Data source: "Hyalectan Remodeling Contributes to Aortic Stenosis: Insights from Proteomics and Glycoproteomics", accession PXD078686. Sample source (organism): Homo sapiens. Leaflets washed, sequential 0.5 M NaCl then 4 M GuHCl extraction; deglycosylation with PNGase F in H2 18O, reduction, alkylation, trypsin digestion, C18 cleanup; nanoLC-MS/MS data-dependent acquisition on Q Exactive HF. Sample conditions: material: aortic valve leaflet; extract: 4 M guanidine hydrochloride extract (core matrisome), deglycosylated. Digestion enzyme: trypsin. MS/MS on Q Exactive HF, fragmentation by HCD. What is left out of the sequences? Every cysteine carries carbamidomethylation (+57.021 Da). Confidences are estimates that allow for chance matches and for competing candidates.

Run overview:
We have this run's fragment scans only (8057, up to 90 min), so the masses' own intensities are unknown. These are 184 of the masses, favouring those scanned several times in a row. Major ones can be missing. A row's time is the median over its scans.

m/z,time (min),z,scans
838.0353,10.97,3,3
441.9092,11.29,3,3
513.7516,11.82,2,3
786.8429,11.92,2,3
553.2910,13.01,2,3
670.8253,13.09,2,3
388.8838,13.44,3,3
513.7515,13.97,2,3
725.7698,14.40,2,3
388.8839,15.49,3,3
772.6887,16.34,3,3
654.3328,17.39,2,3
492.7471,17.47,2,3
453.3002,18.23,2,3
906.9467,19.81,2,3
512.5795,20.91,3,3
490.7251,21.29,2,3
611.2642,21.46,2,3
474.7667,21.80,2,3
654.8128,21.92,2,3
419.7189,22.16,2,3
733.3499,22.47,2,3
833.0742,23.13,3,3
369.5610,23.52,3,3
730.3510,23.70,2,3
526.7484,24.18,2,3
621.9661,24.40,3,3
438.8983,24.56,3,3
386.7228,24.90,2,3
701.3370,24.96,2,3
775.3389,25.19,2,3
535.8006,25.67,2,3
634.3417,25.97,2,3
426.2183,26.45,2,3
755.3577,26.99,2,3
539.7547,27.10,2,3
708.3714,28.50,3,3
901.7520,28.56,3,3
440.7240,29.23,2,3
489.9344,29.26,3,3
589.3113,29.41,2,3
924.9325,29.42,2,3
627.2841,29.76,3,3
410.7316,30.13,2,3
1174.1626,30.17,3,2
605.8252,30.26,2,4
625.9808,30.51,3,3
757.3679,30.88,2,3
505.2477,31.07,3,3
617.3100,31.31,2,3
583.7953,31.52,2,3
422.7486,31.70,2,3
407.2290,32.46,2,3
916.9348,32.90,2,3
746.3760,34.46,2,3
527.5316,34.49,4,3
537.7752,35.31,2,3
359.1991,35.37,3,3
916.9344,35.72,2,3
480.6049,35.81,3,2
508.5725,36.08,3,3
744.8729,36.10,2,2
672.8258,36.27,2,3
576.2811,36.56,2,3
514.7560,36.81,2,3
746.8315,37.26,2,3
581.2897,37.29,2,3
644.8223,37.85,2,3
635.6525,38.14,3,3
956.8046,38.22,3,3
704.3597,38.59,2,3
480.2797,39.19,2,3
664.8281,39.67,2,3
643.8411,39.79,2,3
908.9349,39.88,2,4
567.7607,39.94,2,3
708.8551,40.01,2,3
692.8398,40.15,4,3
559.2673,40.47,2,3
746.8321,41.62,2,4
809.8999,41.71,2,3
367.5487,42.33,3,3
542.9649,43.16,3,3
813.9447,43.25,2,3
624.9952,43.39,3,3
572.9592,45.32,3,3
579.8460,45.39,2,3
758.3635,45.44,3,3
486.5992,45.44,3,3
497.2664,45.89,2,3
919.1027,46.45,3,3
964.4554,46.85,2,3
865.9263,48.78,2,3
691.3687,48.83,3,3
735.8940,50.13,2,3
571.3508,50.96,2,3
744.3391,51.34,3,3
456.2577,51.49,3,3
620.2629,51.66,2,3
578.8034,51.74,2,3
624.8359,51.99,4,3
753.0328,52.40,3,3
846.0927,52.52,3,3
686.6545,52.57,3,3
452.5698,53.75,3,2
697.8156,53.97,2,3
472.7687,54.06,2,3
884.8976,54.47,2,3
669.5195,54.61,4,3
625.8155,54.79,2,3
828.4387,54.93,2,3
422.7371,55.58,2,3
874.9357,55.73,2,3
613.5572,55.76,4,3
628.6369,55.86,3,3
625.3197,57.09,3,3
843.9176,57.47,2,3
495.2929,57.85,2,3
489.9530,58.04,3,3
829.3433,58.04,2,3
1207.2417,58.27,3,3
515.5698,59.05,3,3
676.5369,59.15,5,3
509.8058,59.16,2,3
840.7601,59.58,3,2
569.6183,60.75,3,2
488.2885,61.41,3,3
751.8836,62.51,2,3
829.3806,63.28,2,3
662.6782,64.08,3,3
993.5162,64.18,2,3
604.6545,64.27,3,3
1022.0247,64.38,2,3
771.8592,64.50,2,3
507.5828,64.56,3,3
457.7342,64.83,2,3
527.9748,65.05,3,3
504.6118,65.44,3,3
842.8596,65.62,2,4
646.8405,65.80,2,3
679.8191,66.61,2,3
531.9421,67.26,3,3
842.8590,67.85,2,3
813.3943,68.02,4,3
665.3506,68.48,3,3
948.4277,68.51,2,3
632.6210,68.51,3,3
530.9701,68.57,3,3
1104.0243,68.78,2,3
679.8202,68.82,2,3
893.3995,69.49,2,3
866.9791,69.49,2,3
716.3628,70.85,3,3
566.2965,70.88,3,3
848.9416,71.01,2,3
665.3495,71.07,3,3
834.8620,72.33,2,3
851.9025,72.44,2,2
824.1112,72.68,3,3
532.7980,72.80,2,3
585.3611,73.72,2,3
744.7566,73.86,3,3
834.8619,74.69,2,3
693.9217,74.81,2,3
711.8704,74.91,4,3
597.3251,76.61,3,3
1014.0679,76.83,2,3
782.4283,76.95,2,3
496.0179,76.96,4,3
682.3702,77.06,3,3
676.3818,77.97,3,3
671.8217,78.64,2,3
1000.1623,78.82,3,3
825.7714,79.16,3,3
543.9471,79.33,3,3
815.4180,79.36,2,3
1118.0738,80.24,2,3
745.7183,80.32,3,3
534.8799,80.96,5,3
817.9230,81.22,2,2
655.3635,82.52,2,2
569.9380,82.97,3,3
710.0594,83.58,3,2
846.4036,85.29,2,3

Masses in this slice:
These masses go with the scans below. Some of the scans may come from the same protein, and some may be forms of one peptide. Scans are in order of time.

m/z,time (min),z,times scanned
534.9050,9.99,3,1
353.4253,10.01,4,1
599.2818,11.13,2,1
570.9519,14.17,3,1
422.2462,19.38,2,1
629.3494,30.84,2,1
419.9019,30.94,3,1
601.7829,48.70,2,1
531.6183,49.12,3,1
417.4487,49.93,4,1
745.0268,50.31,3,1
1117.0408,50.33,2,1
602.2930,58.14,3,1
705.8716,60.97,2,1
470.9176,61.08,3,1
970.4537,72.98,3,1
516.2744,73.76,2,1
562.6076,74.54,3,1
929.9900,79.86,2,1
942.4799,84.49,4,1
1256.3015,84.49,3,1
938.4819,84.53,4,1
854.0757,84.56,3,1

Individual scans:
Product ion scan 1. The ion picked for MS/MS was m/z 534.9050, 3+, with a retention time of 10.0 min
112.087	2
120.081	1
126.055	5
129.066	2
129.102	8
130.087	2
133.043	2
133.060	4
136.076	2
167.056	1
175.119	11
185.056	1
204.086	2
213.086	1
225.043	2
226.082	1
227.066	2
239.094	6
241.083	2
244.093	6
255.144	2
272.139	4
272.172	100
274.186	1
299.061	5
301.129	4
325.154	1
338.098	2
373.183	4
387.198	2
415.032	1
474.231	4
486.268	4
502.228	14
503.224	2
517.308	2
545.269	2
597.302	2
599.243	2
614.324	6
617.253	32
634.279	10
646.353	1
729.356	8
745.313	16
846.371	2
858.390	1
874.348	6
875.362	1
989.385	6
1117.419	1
Candidate sequences:
1. RDTEDQEDQVDPR (confidence 0.99)
From: Vitamin K-dependent protein C (PROC, P04070)
Fragment assignments: 175.12 [y1] | 272.17 [y2] | 387.20 [y3] | 486.27 [y4] | 614.32 [y5] | 729.36 [y6] | 858.39 [y7] | 272.14 [b2] | 373.18 [b3] | 502.23 [b4] | 617.25 [b5] | 745.31 [b6] | 874.35 [b7] | 989.39 [b8] | 1117.42 [b9] | 255.14 [y2-NH3] | 597.30 [y5-NH3] | 599.24 [b5-H2O] | 474.23 [a4] | 213.09 [internal DP] | 244.09 [internal DQ] | 112.09 [imm R-NH3]

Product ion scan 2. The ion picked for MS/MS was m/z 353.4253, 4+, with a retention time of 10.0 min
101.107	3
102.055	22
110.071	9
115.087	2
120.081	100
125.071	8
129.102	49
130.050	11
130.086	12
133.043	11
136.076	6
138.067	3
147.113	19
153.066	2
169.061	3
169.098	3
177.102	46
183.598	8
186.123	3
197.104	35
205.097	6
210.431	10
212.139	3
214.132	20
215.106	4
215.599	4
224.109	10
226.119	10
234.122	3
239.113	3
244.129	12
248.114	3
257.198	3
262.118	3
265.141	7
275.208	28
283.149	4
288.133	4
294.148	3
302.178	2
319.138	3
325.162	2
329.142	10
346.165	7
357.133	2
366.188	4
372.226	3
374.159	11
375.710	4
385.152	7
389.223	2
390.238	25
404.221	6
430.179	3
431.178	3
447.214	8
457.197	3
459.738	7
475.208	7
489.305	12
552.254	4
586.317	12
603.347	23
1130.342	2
Candidate sequences:
1. GRCTEGFNVDKK (confidence 0.99)
From: Vitronectin (VTN, P04004)
Fragment assignments: 147.11 [y1] | 275.21 [y2] | 390.24 [y3] | 489.31 [y4] | 603.35 [y5] | 302.18 [y5++] | 375.71 [y6++] | 404.22 [y7++] | 214.13 [b2] | 374.16 [b3] | 475.21 [b4] | 129.10 [y1-H2O] | 130.09 [y1-NH3] | 257.20 [y2-H2O] | 372.23 [y3-H2O] | 586.32 [y5-NH3] | 459.74 [y8-H2O++] | 197.10 [b2-NH3] | 357.13 [b3-NH3] | 457.20 [b4-H2O] | 346.17 [a3] | 447.21 [a4] | 177.10 [internal GF-CO] | 205.10 [internal GF] | 234.12 [internal FN-CO] | 244.13 [internal DK] | 262.12 [internal FN] | 319.14 [internal GFN] | 101.11 [imm K] | 102.06 [imm E] | 120.08 [imm F] | 133.04 [imm C(cam)]

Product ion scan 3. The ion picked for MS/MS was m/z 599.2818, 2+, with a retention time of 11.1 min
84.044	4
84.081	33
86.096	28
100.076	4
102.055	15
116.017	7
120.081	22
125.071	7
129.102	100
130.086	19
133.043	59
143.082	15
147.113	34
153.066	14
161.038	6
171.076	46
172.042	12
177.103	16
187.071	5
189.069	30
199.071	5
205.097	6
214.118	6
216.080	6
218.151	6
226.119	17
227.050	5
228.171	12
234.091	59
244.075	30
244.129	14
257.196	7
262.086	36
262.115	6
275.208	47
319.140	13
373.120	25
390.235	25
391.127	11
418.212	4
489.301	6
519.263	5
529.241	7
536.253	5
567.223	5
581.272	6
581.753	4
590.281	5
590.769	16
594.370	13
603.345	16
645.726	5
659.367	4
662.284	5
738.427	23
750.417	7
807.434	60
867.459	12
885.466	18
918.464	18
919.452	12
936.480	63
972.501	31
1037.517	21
Relative to scan 2, this peptide measures about 213.12 Da lighter. Recurring here: scan 2's y1, y2, y3, y4 and y5. Shifted by that mass: scan 2's b4 to 262.09 (b2 here).
Candidate sequences:
1. CTEGFNVDKK (confidence 0.99)
From: Vitronectin (VTN, P04004)
Fragment assignments: 147.11 [y1] | 275.21 [y2] | 390.24 [y3] | 489.30 [y4] | 603.35 [y5] | 750.42 [y6] | 807.43 [y7] | 936.48 [y8] | 1037.52 [y9] | 519.26 [y9++] | 262.09 [b2] | 391.13 [b3] | 129.10 [y1-H2O] | 130.09 [y1-NH3] | 257.20 [y2-H2O] | 918.46 [y8-H2O] | 919.45 [y8-NH3] | 244.08 [b2-H2O] | 373.12 [b3-H2O] | 133.04 [a1] | 234.09 [a2] | 590.28 [p-H2O++] | 590.77 [p-NH3++] | 177.10 [internal GF-CO] | 187.07 [internal EG] | 205.10 [internal GF] | 214.12 [internal NV] | 244.13 [internal DK] | 319.14 [internal GFN] | 84.04 [imm E-H2O] | 84.08 [imm K-NH3] | 102.06 [imm E] | 120.08 [imm F]

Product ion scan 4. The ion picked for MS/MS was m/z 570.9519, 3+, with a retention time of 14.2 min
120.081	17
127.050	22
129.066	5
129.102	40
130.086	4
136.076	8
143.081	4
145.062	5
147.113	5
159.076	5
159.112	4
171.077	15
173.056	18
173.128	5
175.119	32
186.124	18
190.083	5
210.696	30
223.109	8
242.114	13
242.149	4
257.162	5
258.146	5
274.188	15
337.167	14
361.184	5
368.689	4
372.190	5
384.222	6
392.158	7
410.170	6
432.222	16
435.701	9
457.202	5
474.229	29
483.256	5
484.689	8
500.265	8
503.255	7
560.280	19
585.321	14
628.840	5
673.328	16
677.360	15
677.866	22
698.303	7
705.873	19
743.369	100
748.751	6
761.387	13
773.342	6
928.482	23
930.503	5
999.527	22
Candidate sequences:
1. GDQGPSGLAGKP(ox)GVP(ox)GER (confidence 0.70)
2. something unlisted (confidence 0.30)
From: Collagen alpha-2(VIII) chain (COL8A2, P25067), if the peptide is right
Fragment assignments: 175.12 [y1] | 361.18 [y3] | 474.23 [y4] | 743.37 [y7] | 372.19 [y7++] | 928.48 [y9] | 999.53 [y10] | 500.27 [y10++] | 585.32 [y12++] | 628.84 [y13++] | 677.36 [y14++] | 705.87 [y15++] | 173.06 [b2] | 457.20 [y4-NH3] | 761.39 [y16-NH3++] | 145.06 [a2] | 129.07 [internal AG] | 143.08 [internal P(ox)G-CO] | 171.08 [internal P(ox)G] | 186.12 [internal GK] | 242.11 [internal GPS] | 242.15 [internal KP(ox)] | 257.16 [internal AGK] | 258.15 [internal SGL] | 483.26 [internal PSGLAG] | 677.87 [y14++ isotope]

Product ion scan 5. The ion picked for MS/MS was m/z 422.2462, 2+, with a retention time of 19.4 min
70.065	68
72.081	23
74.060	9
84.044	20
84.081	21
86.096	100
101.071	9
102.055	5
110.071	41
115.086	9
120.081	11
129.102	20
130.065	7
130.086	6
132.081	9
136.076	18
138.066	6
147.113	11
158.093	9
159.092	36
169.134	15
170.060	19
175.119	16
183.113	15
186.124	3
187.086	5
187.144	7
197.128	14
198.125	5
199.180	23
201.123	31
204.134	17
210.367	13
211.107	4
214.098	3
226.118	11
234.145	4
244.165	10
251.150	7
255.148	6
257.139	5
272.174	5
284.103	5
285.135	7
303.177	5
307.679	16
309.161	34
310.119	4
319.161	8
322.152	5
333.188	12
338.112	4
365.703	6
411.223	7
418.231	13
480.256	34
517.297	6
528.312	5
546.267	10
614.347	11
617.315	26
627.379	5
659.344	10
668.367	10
Candidate sequences:
1. IIHFGTR (confidence 0.99)
From: Complement C5 (C5, P01031)
Fragment assignments: 175.12 [y1] | 333.19 [y3] | 480.26 [y4] | 617.32 [y5] | 309.16 [y5++] | 365.70 [y6++] | 158.09 [y1-NH3] | 199.18 [a2] | 74.06 [imm T] | 86.10 [imm L/I] | 110.07 [imm H] | 120.08 [imm F]

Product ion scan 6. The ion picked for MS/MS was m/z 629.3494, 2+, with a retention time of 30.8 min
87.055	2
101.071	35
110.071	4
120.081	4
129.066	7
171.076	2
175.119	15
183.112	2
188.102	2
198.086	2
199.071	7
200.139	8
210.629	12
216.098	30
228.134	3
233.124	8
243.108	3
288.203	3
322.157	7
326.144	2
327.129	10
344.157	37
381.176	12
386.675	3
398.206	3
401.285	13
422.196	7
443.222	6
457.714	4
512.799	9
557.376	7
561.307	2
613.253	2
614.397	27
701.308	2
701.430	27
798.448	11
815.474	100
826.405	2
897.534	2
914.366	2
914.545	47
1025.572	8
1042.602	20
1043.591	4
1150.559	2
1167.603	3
Candidate sequences:
1. TNQVNSGGVLLR (confidence 0.99)
From: Complement C1q subcomponent subunit C (C1QC, P02747)
Fragment assignments: 175.12 [y1] | 288.20 [y2] | 401.29 [y3] | 557.38 [y5] | 614.40 [y6] | 701.43 [y7] | 815.47 [y8] | 914.55 [y9] | 1042.60 [y10] | 216.10 [b2] | 344.16 [b3] | 443.22 [b4] | 798.45 [y8-NH3] | 1025.57 [y10-NH3] | 512.80 [y10-H2O++] | 198.09 [b2-H2O] | 199.07 [b2-NH3] | 326.14 [b3-H2O] | 327.13 [b3-NH3] | 188.10 [a2] | 200.14 [internal QV-CO] | 228.13 [internal QV] | 243.11 [internal NQ] | 87.06 [imm N] | 101.07 [imm Q]

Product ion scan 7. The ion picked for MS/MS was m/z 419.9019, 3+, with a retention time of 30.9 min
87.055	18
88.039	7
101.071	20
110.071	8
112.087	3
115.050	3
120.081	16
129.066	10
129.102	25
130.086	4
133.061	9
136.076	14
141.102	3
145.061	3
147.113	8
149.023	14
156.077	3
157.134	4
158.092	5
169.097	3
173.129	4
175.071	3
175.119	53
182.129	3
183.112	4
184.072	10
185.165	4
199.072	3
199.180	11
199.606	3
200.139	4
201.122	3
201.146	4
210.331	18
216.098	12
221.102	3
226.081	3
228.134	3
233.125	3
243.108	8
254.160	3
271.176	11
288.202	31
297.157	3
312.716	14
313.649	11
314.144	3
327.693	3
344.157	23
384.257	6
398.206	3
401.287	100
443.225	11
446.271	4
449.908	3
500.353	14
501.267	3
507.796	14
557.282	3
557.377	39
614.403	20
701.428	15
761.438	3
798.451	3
Same neutral mass as scan 6, in a different charge state and at about the same time. Recurring here: scan 6's b3, b4, y1, y2, y3, y5, y6 and y7.
Candidate sequences:
1. TNQVNSGGVLLR (confidence 0.99)
From: Complement C1q subcomponent subunit C (C1QC, P02747)
Fragment assignments: 175.12 [y1] | 288.20 [y2] | 401.29 [y3] | 201.15 [y3++] | 500.35 [y4] | 557.38 [y5] | 614.40 [y6] | 701.43 [y7] | 216.10 [b2] | 344.16 [b3] | 443.23 [b4] | 158.09 [y1-NH3] | 271.18 [y2-NH3] | 384.26 [y3-NH3] | 798.45 [y8-NH3] | 199.07 [b2-NH3] | 115.05 [internal GG] | 145.06 [internal SG] | 200.14 [internal QV-CO] | 228.13 [internal QV] | 243.11 [internal NQ] | 87.06 [imm N] | 101.07 [imm Q] | 112.09 [imm R-NH3]

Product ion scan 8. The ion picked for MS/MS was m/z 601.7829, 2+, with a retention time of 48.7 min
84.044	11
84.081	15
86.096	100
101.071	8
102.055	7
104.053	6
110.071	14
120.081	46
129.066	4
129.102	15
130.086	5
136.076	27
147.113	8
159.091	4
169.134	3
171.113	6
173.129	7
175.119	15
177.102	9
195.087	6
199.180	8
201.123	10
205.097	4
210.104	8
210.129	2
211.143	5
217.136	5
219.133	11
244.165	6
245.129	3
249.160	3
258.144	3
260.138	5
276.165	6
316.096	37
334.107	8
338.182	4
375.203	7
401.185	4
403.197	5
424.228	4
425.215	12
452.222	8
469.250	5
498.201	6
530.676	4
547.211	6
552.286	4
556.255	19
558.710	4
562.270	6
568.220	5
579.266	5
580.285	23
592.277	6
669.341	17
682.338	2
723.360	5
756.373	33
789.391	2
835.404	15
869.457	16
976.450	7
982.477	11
Candidate sequences:
1. EGM(ox)LSIMSYR (confidence 0.99)
From: Complement C5 (C5, P01031)
Fragment assignments: 175.12 [y1] | 338.18 [y2] | 425.22 [y3] | 556.26 [y4] | 669.34 [y5] | 756.37 [y6] | 869.46 [y7] | 334.11 [b3] | 316.10 [b3-H2O] | 102.06 [a1] | 173.13 [internal LS-CO] | 201.12 [internal LS] | 84.04 [imm E-H2O] | 86.10 [imm L/I] | 104.05 [imm M] | 136.08 [imm Y]

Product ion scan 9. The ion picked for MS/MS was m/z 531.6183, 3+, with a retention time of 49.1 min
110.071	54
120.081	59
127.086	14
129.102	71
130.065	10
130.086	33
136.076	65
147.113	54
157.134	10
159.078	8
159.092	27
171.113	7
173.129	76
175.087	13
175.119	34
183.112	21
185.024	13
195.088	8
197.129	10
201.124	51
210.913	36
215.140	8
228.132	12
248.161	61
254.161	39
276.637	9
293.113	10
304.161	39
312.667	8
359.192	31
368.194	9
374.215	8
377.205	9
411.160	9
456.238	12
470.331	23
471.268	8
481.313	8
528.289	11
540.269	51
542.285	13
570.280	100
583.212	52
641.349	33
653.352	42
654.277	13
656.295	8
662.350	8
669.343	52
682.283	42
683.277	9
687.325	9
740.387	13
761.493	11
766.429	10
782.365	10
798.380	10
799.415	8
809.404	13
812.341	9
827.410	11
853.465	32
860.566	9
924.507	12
Candidate sequences:
1. RP(ox)WNVASLIYETK (confidence 0.40)
2. RPW(ox)NVASLIYETK (confidence 0.30)
3. something unlisted (confidence 0.30)
From: Complement component C9 (C9, P02748), if the peptide is right
Fragment assignments for the first candidate: 147.11 [y1] | 248.16 [y2] | 377.21 [y3] | 540.27 [y4] | 653.35 [y5] | 766.43 [y6] | 853.47 [y7] | 924.51 [y8] | 662.35 [y11++] | 456.24 [b3] | 570.28 [b4] | 669.34 [b5] | 740.39 [b6] | 827.41 [b7] | 129.10 [y1-H2O] | 130.09 [y1-NH3] | 359.19 [y3-H2O] | 276.64 [b4-H2O++] | 809.40 [b7-H2O] | 542.29 [a4] | 641.35 [a5] | 159.08 [internal AS] | 171.11 [internal VA] | 173.13 [internal SL-CO] | 183.11 [internal SL-H2O] | 201.12 [internal SL] | 293.11 [internal YE] | 136.08 [imm Y] | 159.09 [imm W]

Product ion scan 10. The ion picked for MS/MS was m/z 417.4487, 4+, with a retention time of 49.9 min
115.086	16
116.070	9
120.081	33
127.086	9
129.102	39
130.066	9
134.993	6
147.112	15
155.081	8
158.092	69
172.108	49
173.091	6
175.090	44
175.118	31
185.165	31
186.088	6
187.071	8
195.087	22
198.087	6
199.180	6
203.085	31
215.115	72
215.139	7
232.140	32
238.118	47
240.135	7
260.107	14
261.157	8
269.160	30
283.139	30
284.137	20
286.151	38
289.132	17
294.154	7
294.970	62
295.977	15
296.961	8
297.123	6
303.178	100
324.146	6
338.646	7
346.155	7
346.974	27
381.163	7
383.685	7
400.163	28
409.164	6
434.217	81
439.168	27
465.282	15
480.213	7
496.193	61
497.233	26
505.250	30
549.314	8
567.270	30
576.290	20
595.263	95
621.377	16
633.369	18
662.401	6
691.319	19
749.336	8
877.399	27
Candidate sequences:
1. DWHGVPGQVDAAMAGR (confidence 0.99)
From: Vitronectin (VTN, P04004)
Fragment assignments: 175.12 [y1] | 232.14 [y2] | 303.18 [y3] | 434.22 [y4] | 505.25 [y5] | 576.29 [y6] | 691.32 [y7] | 439.17 [b3] | 496.19 [b4] | 595.26 [b5] | 749.34 [b7] | 877.40 [b8] | 158.09 [y1-NH3] | 215.12 [y2-NH3] | 286.15 [y3-NH3] | 289.13 [b5-H2O++] | 567.27 [a5] | 127.09 [internal PG-CO] | 155.08 [internal PG] | 175.09 [internal AM-CO] | 186.09 [internal GQ] | 187.07 [internal DA] | 195.09 [internal HG] | 203.09 [internal AM] | 260.11 [internal MAG] | 283.14 [internal PGQ] | 294.15 [internal HGV] | 324.15 [internal WH] | 497.23 [internal PGQVD]

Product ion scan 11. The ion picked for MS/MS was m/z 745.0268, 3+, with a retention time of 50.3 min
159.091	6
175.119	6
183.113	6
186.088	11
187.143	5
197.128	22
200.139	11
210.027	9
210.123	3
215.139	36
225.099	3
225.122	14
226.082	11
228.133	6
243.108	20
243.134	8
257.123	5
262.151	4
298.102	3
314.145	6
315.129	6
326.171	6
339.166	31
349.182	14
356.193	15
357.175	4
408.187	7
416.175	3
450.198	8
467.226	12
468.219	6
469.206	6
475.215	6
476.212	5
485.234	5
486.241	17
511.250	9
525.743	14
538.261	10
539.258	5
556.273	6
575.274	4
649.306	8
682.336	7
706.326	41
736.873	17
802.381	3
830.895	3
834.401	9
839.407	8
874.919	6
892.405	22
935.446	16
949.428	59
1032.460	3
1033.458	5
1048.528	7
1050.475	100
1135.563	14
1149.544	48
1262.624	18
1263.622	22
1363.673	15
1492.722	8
Candidate sequences:
1. ELNQAGQETLVTGWGYHSSR (confidence 0.99)
From: Vitamin K-dependent protein C (PROC, P04070)
Fragment assignments: 175.12 [y1] | 262.15 [y2] | 349.18 [y3] | 486.24 [y4] | 649.31 [y5] | 706.33 [y6] | 892.41 [y7] | 949.43 [y8] | 475.22 [y8++] | 1050.48 [y9] | 525.74 [y9++] | 1149.54 [y10] | 575.27 [y10++] | 1262.62 [y11] | 1363.67 [y12] | 682.34 [y12++] | 1492.72 [y13] | 839.41 [y15++] | 874.92 [y16++] | 243.13 [b2] | 357.18 [b3] | 485.23 [b4] | 556.27 [b5] | 1032.46 [y9-H2O] | 802.38 [y14-NH3++] | 830.90 [y15-NH3++] | 225.12 [b2-H2O] | 339.17 [b3-H2O] | 467.23 [b4-H2O] | 538.26 [b5-H2O] | 215.14 [a2] | 186.09 [internal GQ] | 225.10 [internal HS] | 243.11 [internal NQ] | 257.12 [internal QAG] | 314.15 [internal NQA] | 315.13 [internal GQE] | 416.18 [internal GQET] | 159.09 [imm W]
Looks chimeric with: QVQSLTCEVDALK [z=2] - 228.13 [b2] | 356.19 [b3] | 834.40 [y7] | 935.45 [y8] | 1048.53 [y9] | 1135.56 [y10] | 1263.62 [y11]

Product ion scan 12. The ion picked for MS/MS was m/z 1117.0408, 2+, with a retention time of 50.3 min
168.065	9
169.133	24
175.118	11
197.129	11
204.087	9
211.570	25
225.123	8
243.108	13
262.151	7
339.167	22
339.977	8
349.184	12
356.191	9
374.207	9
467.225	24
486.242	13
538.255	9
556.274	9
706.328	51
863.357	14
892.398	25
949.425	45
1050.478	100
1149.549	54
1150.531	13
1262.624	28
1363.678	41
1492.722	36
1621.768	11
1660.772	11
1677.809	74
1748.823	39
Same neutral mass as scan 11, at another charge and at about the same time. Shared peaks include scan 11's y4, y6, y8, y9, y10, y11, y12 and y13.
Candidate sequences:
1. ELNQAGQETLVTGWGYHSSR (confidence 0.99)
From: Vitamin K-dependent protein C (PROC, P04070)
Fragment assignments: 175.12 [y1] | 262.15 [y2] | 349.18 [y3] | 486.24 [y4] | 706.33 [y6] | 949.43 [y8] | 1050.48 [y9] | 1149.55 [y10] | 1262.62 [y11] | 1363.68 [y12] | 1492.72 [y13] | 1677.81 [y15] | 1748.82 [y16] | 556.27 [b5] | 1660.77 [y15-NH3] | 225.12 [b2-H2O] | 339.17 [b3-H2O] | 467.23 [b4-H2O] | 243.11 [internal NQ] | 356.19 [internal LNQ]

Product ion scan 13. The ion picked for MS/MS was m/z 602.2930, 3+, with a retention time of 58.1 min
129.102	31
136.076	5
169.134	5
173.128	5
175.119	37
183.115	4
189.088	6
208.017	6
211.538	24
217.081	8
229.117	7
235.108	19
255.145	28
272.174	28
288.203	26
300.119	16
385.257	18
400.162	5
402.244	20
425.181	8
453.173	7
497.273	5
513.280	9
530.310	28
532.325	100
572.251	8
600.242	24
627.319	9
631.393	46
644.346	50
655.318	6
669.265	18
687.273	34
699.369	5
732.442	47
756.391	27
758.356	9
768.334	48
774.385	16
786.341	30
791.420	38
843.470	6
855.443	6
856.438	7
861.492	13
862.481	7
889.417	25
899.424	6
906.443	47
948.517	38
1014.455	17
Candidate sequences:
1. AEDHFSVIDFNQNIR (confidence 0.99)
From: Inter-alpha-trypsin inhibitor heavy chain H2 (ITIH2, P19823)
Fragment assignments: 175.12 [y1] | 288.20 [y2] | 402.24 [y3] | 530.31 [y4] | 644.35 [y5] | 791.42 [y6] | 906.44 [y7] | 453.17 [b4] | 600.24 [b5] | 687.27 [b6] | 786.34 [b7] | 899.42 [b8] | 1014.46 [b9] | 513.28 [y4-NH3] | 627.32 [y5-NH3] | 774.39 [y6-NH3] | 889.42 [y7-NH3] | 669.27 [b6-H2O] | 768.33 [b7-H2O] | 425.18 [a4] | 572.25 [a5] | 229.12 [internal ID] | 235.11 [internal FS] | 400.16 [internal DHF]

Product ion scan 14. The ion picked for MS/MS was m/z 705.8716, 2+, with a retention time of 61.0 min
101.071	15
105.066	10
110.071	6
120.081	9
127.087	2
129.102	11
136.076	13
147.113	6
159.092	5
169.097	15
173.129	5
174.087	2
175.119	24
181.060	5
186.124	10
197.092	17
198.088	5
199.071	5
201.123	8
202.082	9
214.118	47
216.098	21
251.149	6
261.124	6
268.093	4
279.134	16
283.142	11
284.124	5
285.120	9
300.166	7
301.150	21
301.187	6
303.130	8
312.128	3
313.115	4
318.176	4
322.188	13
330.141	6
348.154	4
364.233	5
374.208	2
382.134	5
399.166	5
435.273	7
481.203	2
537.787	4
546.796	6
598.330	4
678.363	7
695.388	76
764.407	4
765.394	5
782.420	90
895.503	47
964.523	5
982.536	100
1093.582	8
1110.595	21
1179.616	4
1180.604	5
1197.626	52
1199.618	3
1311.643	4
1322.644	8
Candidate sequences:
1. VNSQSLSPYLFR (confidence 0.99)
From: Secreted phosphoprotein 24 (SPP2, Q13103)
Fragment assignments: 175.12 [y1] | 322.19 [y2] | 435.27 [y3] | 598.33 [y4] | 695.39 [y5] | 782.42 [y6] | 895.50 [y7] | 982.54 [y8] | 1110.60 [y9] | 1197.63 [y10] | 214.12 [b2] | 301.15 [b3] | 678.36 [y5-NH3] | 764.41 [y6-H2O] | 765.39 [y6-NH3] | 964.52 [y8-H2O] | 546.80 [y9-H2O++] | 1179.62 [y10-H2O] | 1180.60 [y10-NH3] | 197.09 [b2-NH3] | 283.14 [b3-H2O] | 284.12 [b3-NH3] | 186.12 [a2] | 173.13 [internal SL-CO] | 174.09 [internal NS-CO] | 198.09 [internal SQ-H2O] | 201.12 [internal SL] | 202.08 [internal NS] | 216.10 [internal SQ] | 261.12 [internal PY] | 285.12 [internal SQS-H2O] | 303.13 [internal SQS] | 312.13 [internal NSQ-H2O] | 330.14 [internal NSQ] | 348.15 [internal SPY] | 374.21 [internal PYL] | 101.07 [imm Q] | 120.08 [imm F] | 136.08 [imm Y]

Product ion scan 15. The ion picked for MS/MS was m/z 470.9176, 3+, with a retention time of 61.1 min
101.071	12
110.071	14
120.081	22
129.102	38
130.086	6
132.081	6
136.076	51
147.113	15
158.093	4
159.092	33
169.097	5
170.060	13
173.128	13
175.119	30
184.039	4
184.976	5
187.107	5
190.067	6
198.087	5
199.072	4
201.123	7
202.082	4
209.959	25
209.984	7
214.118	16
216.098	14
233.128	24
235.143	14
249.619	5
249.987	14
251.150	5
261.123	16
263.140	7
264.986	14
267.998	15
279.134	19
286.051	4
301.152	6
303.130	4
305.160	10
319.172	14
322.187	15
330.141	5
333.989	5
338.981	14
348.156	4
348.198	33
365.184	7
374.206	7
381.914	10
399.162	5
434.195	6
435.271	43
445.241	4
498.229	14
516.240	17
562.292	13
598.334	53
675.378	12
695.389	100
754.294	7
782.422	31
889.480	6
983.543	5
The same neutral mass as scan 14, in a different charge state and at about the same time. Shared peaks include scan 14's b2, b3, y1, y2, y3, y4, y5 and y6.
Candidate sequences:
1. VNSQSLSPYLFR (confidence 0.99)
From: Secreted phosphoprotein 24 (SPP2, Q13103)
Fragment assignments: 175.12 [y1] | 322.19 [y2] | 435.27 [y3] | 598.33 [y4] | 695.39 [y5] | 348.20 [y5++] | 782.42 [y6] | 214.12 [b2] | 301.15 [b3] | 516.24 [b5] | 158.09 [y1-NH3] | 305.16 [y2-NH3] | 498.23 [b5-H2O] | 173.13 [internal SL-CO] | 198.09 [internal SQ-H2O] | 201.12 [internal SL] | 202.08 [internal NS] | 216.10 [internal SQ] | 233.13 [internal PY-CO] | 261.12 [internal PY] | 303.13 [internal SQS] | 330.14 [internal NSQ] | 348.16 [internal SPY] | 374.21 [internal PYL] | 101.07 [imm Q] | 120.08 [imm F] | 136.08 [imm Y]

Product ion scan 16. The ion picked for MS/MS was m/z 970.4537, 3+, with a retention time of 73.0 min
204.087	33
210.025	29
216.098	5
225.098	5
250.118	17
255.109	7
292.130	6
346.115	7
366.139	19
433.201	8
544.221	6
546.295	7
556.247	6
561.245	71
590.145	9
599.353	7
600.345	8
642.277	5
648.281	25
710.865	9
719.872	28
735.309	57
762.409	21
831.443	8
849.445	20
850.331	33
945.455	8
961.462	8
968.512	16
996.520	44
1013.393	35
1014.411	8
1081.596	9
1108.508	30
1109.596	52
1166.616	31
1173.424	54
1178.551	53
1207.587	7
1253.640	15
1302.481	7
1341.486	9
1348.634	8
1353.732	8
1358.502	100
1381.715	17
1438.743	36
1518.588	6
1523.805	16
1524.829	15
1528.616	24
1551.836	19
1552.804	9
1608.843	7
Candidate sequences: no confident match

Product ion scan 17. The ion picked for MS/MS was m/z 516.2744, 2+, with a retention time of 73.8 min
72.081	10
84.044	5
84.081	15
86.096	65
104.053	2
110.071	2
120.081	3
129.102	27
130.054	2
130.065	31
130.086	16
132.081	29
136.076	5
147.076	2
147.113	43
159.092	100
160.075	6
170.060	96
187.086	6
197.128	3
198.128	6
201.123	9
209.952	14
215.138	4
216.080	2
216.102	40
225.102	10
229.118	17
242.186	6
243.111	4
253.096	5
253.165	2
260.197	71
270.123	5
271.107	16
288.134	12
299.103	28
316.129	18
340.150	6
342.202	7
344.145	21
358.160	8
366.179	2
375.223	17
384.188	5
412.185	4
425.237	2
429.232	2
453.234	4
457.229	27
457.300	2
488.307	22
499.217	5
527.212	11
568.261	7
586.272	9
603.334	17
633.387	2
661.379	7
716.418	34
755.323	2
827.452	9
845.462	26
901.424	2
Candidate sequences:
1. WELDLDIK (confidence 0.99)
From: Vitamin K-dependent protein C (PROC, P04070)
Fragment assignments: 147.11 [y1] | 260.20 [y2] | 375.22 [y3] | 488.31 [y4] | 603.33 [y5] | 716.42 [y6] | 845.46 [y7] | 316.13 [b2] | 129.10 [y1-H2O] | 130.09 [y1-NH3] | 242.19 [y2-H2O] | 827.45 [y7-H2O] | 288.13 [a2] | 201.12 [internal LD-CO] | 229.12 [internal LD] | 340.15 [internal ELD-H2O] | 342.20 [internal LDL] | 344.15 [internal DLD] | 358.16 [internal ELD] | 457.23 [internal LDLD] | 84.04 [imm E-H2O] | 84.08 [imm K-NH3] | 86.10 [imm L/I] | 159.09 [imm W]

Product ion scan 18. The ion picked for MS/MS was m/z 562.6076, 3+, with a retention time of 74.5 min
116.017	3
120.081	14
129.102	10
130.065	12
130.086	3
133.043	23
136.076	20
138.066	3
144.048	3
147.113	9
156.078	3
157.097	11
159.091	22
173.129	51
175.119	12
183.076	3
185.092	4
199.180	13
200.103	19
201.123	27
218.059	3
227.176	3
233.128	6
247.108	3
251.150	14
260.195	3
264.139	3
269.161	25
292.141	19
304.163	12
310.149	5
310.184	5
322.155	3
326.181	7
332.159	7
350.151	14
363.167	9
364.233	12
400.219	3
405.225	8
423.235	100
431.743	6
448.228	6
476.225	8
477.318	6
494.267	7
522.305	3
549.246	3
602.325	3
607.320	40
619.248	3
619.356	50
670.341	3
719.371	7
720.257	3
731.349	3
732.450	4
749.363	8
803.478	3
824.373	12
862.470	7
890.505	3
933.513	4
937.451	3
Candidate sequences:
1. SIAQYWLGCP(ox)APGHL (confidence 0.90)
From: Vitronectin (VTN, P04004)
Fragment assignments: 269.16 [y2] | 326.18 [y3] | 423.24 [y4] | 494.27 [y5] | 607.32 [y6] | 304.16 [y6++] | 824.37 [y8] | 937.45 [y9] | 201.12 [b2] | 400.22 [b4] | 749.36 [b6] | 251.15 [y2-H2O] | 405.23 [y4-H2O] | 731.35 [b6-H2O] | 173.13 [a2] | 157.10 [internal P(ox)A-CO] | 185.09 [internal P(ox)A] | 200.10 [internal AQ] | 218.06 [internal GC] | 292.14 [internal PGH] | 322.16 [internal YW-CO] | 350.15 [internal YW] | 363.17 [internal AQY] | 476.23 [internal P(ox)APGH] | 549.25 [internal AQYW] | 133.04 [imm C(cam)] | 136.08 [imm Y] | 159.09 [imm W]

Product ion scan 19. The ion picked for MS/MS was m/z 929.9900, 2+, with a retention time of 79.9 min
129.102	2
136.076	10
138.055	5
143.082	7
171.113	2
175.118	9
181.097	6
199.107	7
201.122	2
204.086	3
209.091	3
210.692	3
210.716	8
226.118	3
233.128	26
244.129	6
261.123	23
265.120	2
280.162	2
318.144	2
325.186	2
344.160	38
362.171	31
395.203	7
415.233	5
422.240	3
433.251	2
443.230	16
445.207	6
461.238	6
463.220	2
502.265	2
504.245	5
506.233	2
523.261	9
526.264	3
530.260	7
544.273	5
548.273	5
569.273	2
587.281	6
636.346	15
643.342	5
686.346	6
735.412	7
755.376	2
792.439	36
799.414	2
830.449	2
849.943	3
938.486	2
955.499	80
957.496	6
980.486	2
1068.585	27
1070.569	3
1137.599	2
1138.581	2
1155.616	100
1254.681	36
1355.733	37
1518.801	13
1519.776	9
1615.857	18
Candidate sequences:
1. AATPYTVSIYGVIQGYR (confidence 0.99)
From: Tenascin (TNC, P24821)
Fragment assignments: 175.12 [y1] | 395.20 [y3] | 523.26 [y4] | 636.35 [y5] | 735.41 [y6] | 792.44 [y7] | 955.50 [y8] | 1068.59 [y9] | 1155.62 [y10] | 1254.68 [y11] | 1355.73 [y12] | 1518.80 [y13] | 1615.86 [y14] | 143.08 [b2] | 244.13 [b3] | 504.25 [b5] | 506.23 [y4-NH3] | 1137.60 [y10-H2O] | 1138.58 [y10-NH3] | 799.41 [y14-H2O++] | 849.94 [y15-H2O++] | 226.12 [b3-H2O] | 587.28 [b6-H2O] | 686.35 [b7-H2O] | 171.11 [internal TP-CO] | 181.10 [internal TP-H2O] | 199.11 [internal TP] | 201.12 [internal TV] | 233.13 [internal PY-CO] | 261.12 [internal PY] | 265.12 [internal YT] | 344.16 [internal TPY-H2O] | 362.17 [internal TPY] | 461.24 [internal PYTV] | 463.22 [internal TPYT] | 548.27 [internal PYTVS] | 136.08 [imm Y]

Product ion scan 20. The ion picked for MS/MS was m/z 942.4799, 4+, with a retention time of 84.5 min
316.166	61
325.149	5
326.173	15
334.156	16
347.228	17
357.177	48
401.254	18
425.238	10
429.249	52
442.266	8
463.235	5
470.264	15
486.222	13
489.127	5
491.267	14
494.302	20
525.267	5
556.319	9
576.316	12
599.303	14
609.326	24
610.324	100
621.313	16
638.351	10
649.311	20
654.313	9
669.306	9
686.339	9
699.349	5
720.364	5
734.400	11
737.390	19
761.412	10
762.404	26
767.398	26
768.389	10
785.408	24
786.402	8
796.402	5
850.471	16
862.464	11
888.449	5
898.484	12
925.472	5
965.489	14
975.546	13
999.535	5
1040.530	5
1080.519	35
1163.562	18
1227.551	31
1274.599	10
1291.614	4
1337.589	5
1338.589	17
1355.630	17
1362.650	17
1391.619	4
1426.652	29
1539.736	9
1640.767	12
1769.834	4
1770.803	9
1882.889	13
Candidate sequences:
1. LDQIESVITATSANTQLVLETLAQM(ox)DDLQDFLSK (confidence 0.99)
From: Inter-alpha-trypsin inhibitor heavy chain H2 (ITIH2, P19823)
Fragment assignments: 347.23 [y3] | 494.30 [y4] | 609.33 [y5] | 737.39 [y6] | 850.47 [y7] | 965.49 [y8] | 1080.52 [y9] | 1227.55 [y10] | 1355.63 [y11] | 1426.65 [y12] | 1539.74 [y13] | 1640.77 [y14] | 1769.83 [y15] | 1882.89 [y16] | 357.18 [b3] | 470.26 [b4] | 599.30 [b5] | 686.34 [b6] | 785.41 [b7] | 898.48 [b8] | 999.54 [b9] | 720.36 [y6-NH3] | 1163.56 [y10-CH4SO] | 1291.61 [y11-CH4SO] | 1337.59 [y11-H2O] | 1338.59 [y11-NH3] | 1362.65 [y12-CH4SO] | 669.31 [b6-NH3] | 767.40 [b7-H2O] | 768.39 [b7-NH3] | 442.27 [a4] | 486.22 [internal DQIE]

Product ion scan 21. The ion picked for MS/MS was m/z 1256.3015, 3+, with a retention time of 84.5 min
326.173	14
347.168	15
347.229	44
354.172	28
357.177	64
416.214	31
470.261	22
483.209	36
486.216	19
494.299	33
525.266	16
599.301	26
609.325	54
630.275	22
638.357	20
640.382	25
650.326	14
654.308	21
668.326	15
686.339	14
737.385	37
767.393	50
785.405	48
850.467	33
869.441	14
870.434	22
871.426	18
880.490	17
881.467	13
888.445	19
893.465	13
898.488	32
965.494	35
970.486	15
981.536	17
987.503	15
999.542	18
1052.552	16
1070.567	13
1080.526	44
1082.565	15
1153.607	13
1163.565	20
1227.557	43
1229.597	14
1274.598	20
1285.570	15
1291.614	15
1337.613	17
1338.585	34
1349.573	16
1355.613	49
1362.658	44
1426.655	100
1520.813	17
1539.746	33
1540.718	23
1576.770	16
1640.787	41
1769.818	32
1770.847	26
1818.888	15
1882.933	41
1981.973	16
Same neutral mass as scan 20, in a different charge state and at about the same time. Recurring here: that scan's y8, y9, y10, y11, y12, y13, y14 and y15.
Candidate sequences:
1. LDQIESVITATSANTQLVLETLAQM(ox)DDLQDFLSK (confidence 0.99)
From: Inter-alpha-trypsin inhibitor heavy chain H2 (ITIH2, P19823)
Fragment assignments: 347.23 [y3] | 494.30 [y4] | 609.33 [y5] | 737.39 [y6] | 850.47 [y7] | 965.49 [y8] | 1080.53 [y9] | 1227.56 [y10] | 1355.61 [y11] | 1426.66 [y12] | 1539.75 [y13] | 1640.79 [y14] | 1769.82 [y15] | 1981.97 [y17] | 357.18 [b3] | 470.26 [b4] | 599.30 [b5] | 686.34 [b6] | 785.41 [b7] | 898.49 [b8] | 999.54 [b9] | 1070.57 [b10] | 1163.57 [y10-CH4SO] | 1291.61 [y11-CH4SO] | 1337.61 [y11-H2O] | 1338.59 [y11-NH3] | 1362.66 [y12-CH4SO] | 1818.89 [y33-NH3++] | 668.33 [b6-H2O] | 767.39 [b7-H2O] | 881.47 [b8-NH3] | 981.54 [b9-H2O] | 1052.55 [b10-H2O] | 1153.61 [b11-H2O] | 486.22 [internal DQIE]

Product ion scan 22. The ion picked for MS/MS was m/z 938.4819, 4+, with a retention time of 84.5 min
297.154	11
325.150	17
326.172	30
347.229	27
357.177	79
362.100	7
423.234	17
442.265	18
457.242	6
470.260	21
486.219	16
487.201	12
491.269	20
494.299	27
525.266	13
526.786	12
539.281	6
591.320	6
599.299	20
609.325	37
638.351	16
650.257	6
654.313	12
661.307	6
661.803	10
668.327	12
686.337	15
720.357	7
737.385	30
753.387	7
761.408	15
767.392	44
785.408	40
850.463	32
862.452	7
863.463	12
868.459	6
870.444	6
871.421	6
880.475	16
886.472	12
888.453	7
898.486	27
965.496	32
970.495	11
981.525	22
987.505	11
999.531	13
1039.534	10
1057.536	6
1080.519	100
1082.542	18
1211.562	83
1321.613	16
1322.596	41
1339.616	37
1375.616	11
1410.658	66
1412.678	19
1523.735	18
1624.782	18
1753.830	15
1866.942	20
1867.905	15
Relative to scan 21, the neutral mass is about 15.98 Da lighter. Shared peaks include scan 21's b9, y3, y4, y5, y6, y7, y8 and y9. Shifted by that mass: that scan's y10 to 1211.56, y11 to 1339.62, y12 to 1410.66, y13 to 1523.74, y14 to 1624.78.
Candidate sequences:
1. LDQIESVITATSANTQLVLETLAQMDDLQDFLSK (confidence 0.99)
From: Inter-alpha-trypsin inhibitor heavy chain H2 (ITIH2, P19823)
Fragment assignments: 347.23 [y3] | 494.30 [y4] | 609.33 [y5] | 737.39 [y6] | 850.46 [y7] | 965.50 [y8] | 1080.52 [y9] | 1211.56 [y10] | 1339.62 [y11] | 1410.66 [y12] | 1523.74 [y13] | 1624.78 [y14] | 1753.83 [y15] | 1866.94 [y16] | 357.18 [b3] | 470.26 [b4] | 599.30 [b5] | 686.34 [b6] | 785.41 [b7] | 898.49 [b8] | 999.53 [b9] | 591.32 [y5-H2O] | 720.36 [y6-NH3] | 1321.61 [y11-H2O] | 1322.60 [y11-NH3] | 661.31 [y11-H2O++] | 661.80 [y11-NH3++] | 668.33 [b6-H2O] | 767.39 [b7-H2O] | 880.48 [b8-H2O] | 981.53 [b9-H2O] | 442.27 [a4] | 362.10 [internal MDD] | 457.24 [internal NTQL] | 486.22 [internal DQIE]

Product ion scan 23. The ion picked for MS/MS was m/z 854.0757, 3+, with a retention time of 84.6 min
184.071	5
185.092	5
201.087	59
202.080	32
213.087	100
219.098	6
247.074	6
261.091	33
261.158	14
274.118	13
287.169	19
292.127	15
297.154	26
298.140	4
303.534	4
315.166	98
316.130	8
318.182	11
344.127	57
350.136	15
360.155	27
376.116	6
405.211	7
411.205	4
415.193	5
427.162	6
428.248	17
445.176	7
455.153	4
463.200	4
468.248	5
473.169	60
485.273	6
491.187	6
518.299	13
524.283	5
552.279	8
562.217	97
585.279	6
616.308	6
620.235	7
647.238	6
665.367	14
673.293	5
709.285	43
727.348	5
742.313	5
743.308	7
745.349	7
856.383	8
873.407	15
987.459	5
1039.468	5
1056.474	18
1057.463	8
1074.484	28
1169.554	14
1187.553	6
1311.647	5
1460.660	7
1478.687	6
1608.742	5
Candidate sequences:
1. NSLLGMEGANSIFSGFLLFPDMEA (confidence 0.99)
From: Complement C1q subcomponent subunit B (C1QB, P02746)
Fragment assignments: 219.10 [y2] | 350.14 [y3] | 562.22 [y5] | 709.29 [y6] | 202.08 [b2] | 315.17 [b3] | 428.25 [b4] | 485.27 [b5] | 616.31 [b6] | 745.35 [b7] | 873.41 [b9] | 987.46 [b10] | 1074.48 [b11] | 1187.55 [b12] | 1478.69 [b15] | 201.09 [y2-H2O] | 184.07 [b2-H2O] | 297.15 [b3-H2O] | 298.14 [b3-NH3] | 468.25 [b5-NH3] | 727.35 [b7-H2O] | 856.38 [b9-NH3] | 1056.47 [b11-H2O] | 1057.46 [b11-NH3] | 1169.55 [b12-H2O] | 1460.66 [b15-H2O] | 1608.74 [b16-NH3] | 287.17 [a3] | 185.09 [internal PD-CO] | 213.09 [internal PD] | 247.07 [internal DM] | 261.09 [internal ME] | 261.16 [internal IF] | 274.12 [internal FSG-H2O] | 292.13 [internal FSG] | 318.18 [internal GFL] | 344.13 [internal PDM] | 360.16 [internal FPD] | 376.12 [internal DME] | 405.21 [internal IFSG] | 473.17 [internal PDME]

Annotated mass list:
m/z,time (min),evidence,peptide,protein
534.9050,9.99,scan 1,RDTEDQEDQVDPR,PROC
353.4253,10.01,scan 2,GRCTEGFNVDKK,VTN
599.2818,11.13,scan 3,CTEGFNVDKK,VTN
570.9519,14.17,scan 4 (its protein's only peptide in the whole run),GDQGPSGLAGKP(ox)GVP(ox)GER (uncertain),"COL8A2, if the peptide is right (rests on one peptide)"
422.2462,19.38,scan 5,IIHFGTR,C5
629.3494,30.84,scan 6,TNQVNSGGVLLR,C1QC
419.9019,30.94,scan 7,TNQVNSGGVLLR,C1QC
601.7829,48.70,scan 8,EGM(ox)LSIMSYR,C5
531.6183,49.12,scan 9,RP(ox)WNVASLIYETK (only a guess),"C9, if the peptide is right"
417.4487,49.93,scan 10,DWHGVPGQVDAAMAGR,VTN
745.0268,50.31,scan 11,ELNQAGQETLVTGWGYHSSR,PROC
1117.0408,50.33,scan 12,ELNQAGQETLVTGWGYHSSR,PROC
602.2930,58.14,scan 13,AEDHFSVIDFNQNIR,ITIH2
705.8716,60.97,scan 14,VNSQSLSPYLFR,SPP2
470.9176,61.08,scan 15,VNSQSLSPYLFR,SPP2
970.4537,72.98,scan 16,unknown,-
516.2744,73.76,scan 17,WELDLDIK,PROC
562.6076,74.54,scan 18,SIAQYWLGCP(ox)APGHL,VTN
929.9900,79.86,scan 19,AATPYTVSIYGVIQGYR,TNC
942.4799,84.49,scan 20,LDQIESVITATSANTQLVLETLAQM(ox)DDLQDFLSK,ITIH2
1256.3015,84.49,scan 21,LDQIESVITATSANTQLVLETLAQM(ox)DDLQDFLSK,ITIH2
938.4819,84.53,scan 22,LDQIESVITATSANTQLVLETLAQMDDLQDFLSK,ITIH2
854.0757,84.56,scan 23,NSLLGMEGANSIFSGFLLFPDMEA,C1QB

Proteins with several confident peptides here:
- Scans 1, 11, 12 and 17: 3 peptides of Vitamin K-dependent protein C (PROC, P04070). These scans cover residues 199-211, 276-283 and 329-348 of its 461 residues.
- Scans 2, 3, 10 and 18: 4 peptides of Vitronectin (VTN, P04004). These scans cover residues 26-37, 338-353 and 464-478 of its 478 residues.
- Scans 5 and 8: 2 peptides of Complement C5 (C5, P01031). These scans cover residues 509-515 and 1051-1060 of its 1676 residues.
- Scans 13, 20, 21 and 22: 2 peptides of Inter-alpha-trypsin inhibitor heavy chain H2 (ITIH2, P19823). These scans cover residues 342-356 and 538-571 of its 946 residues.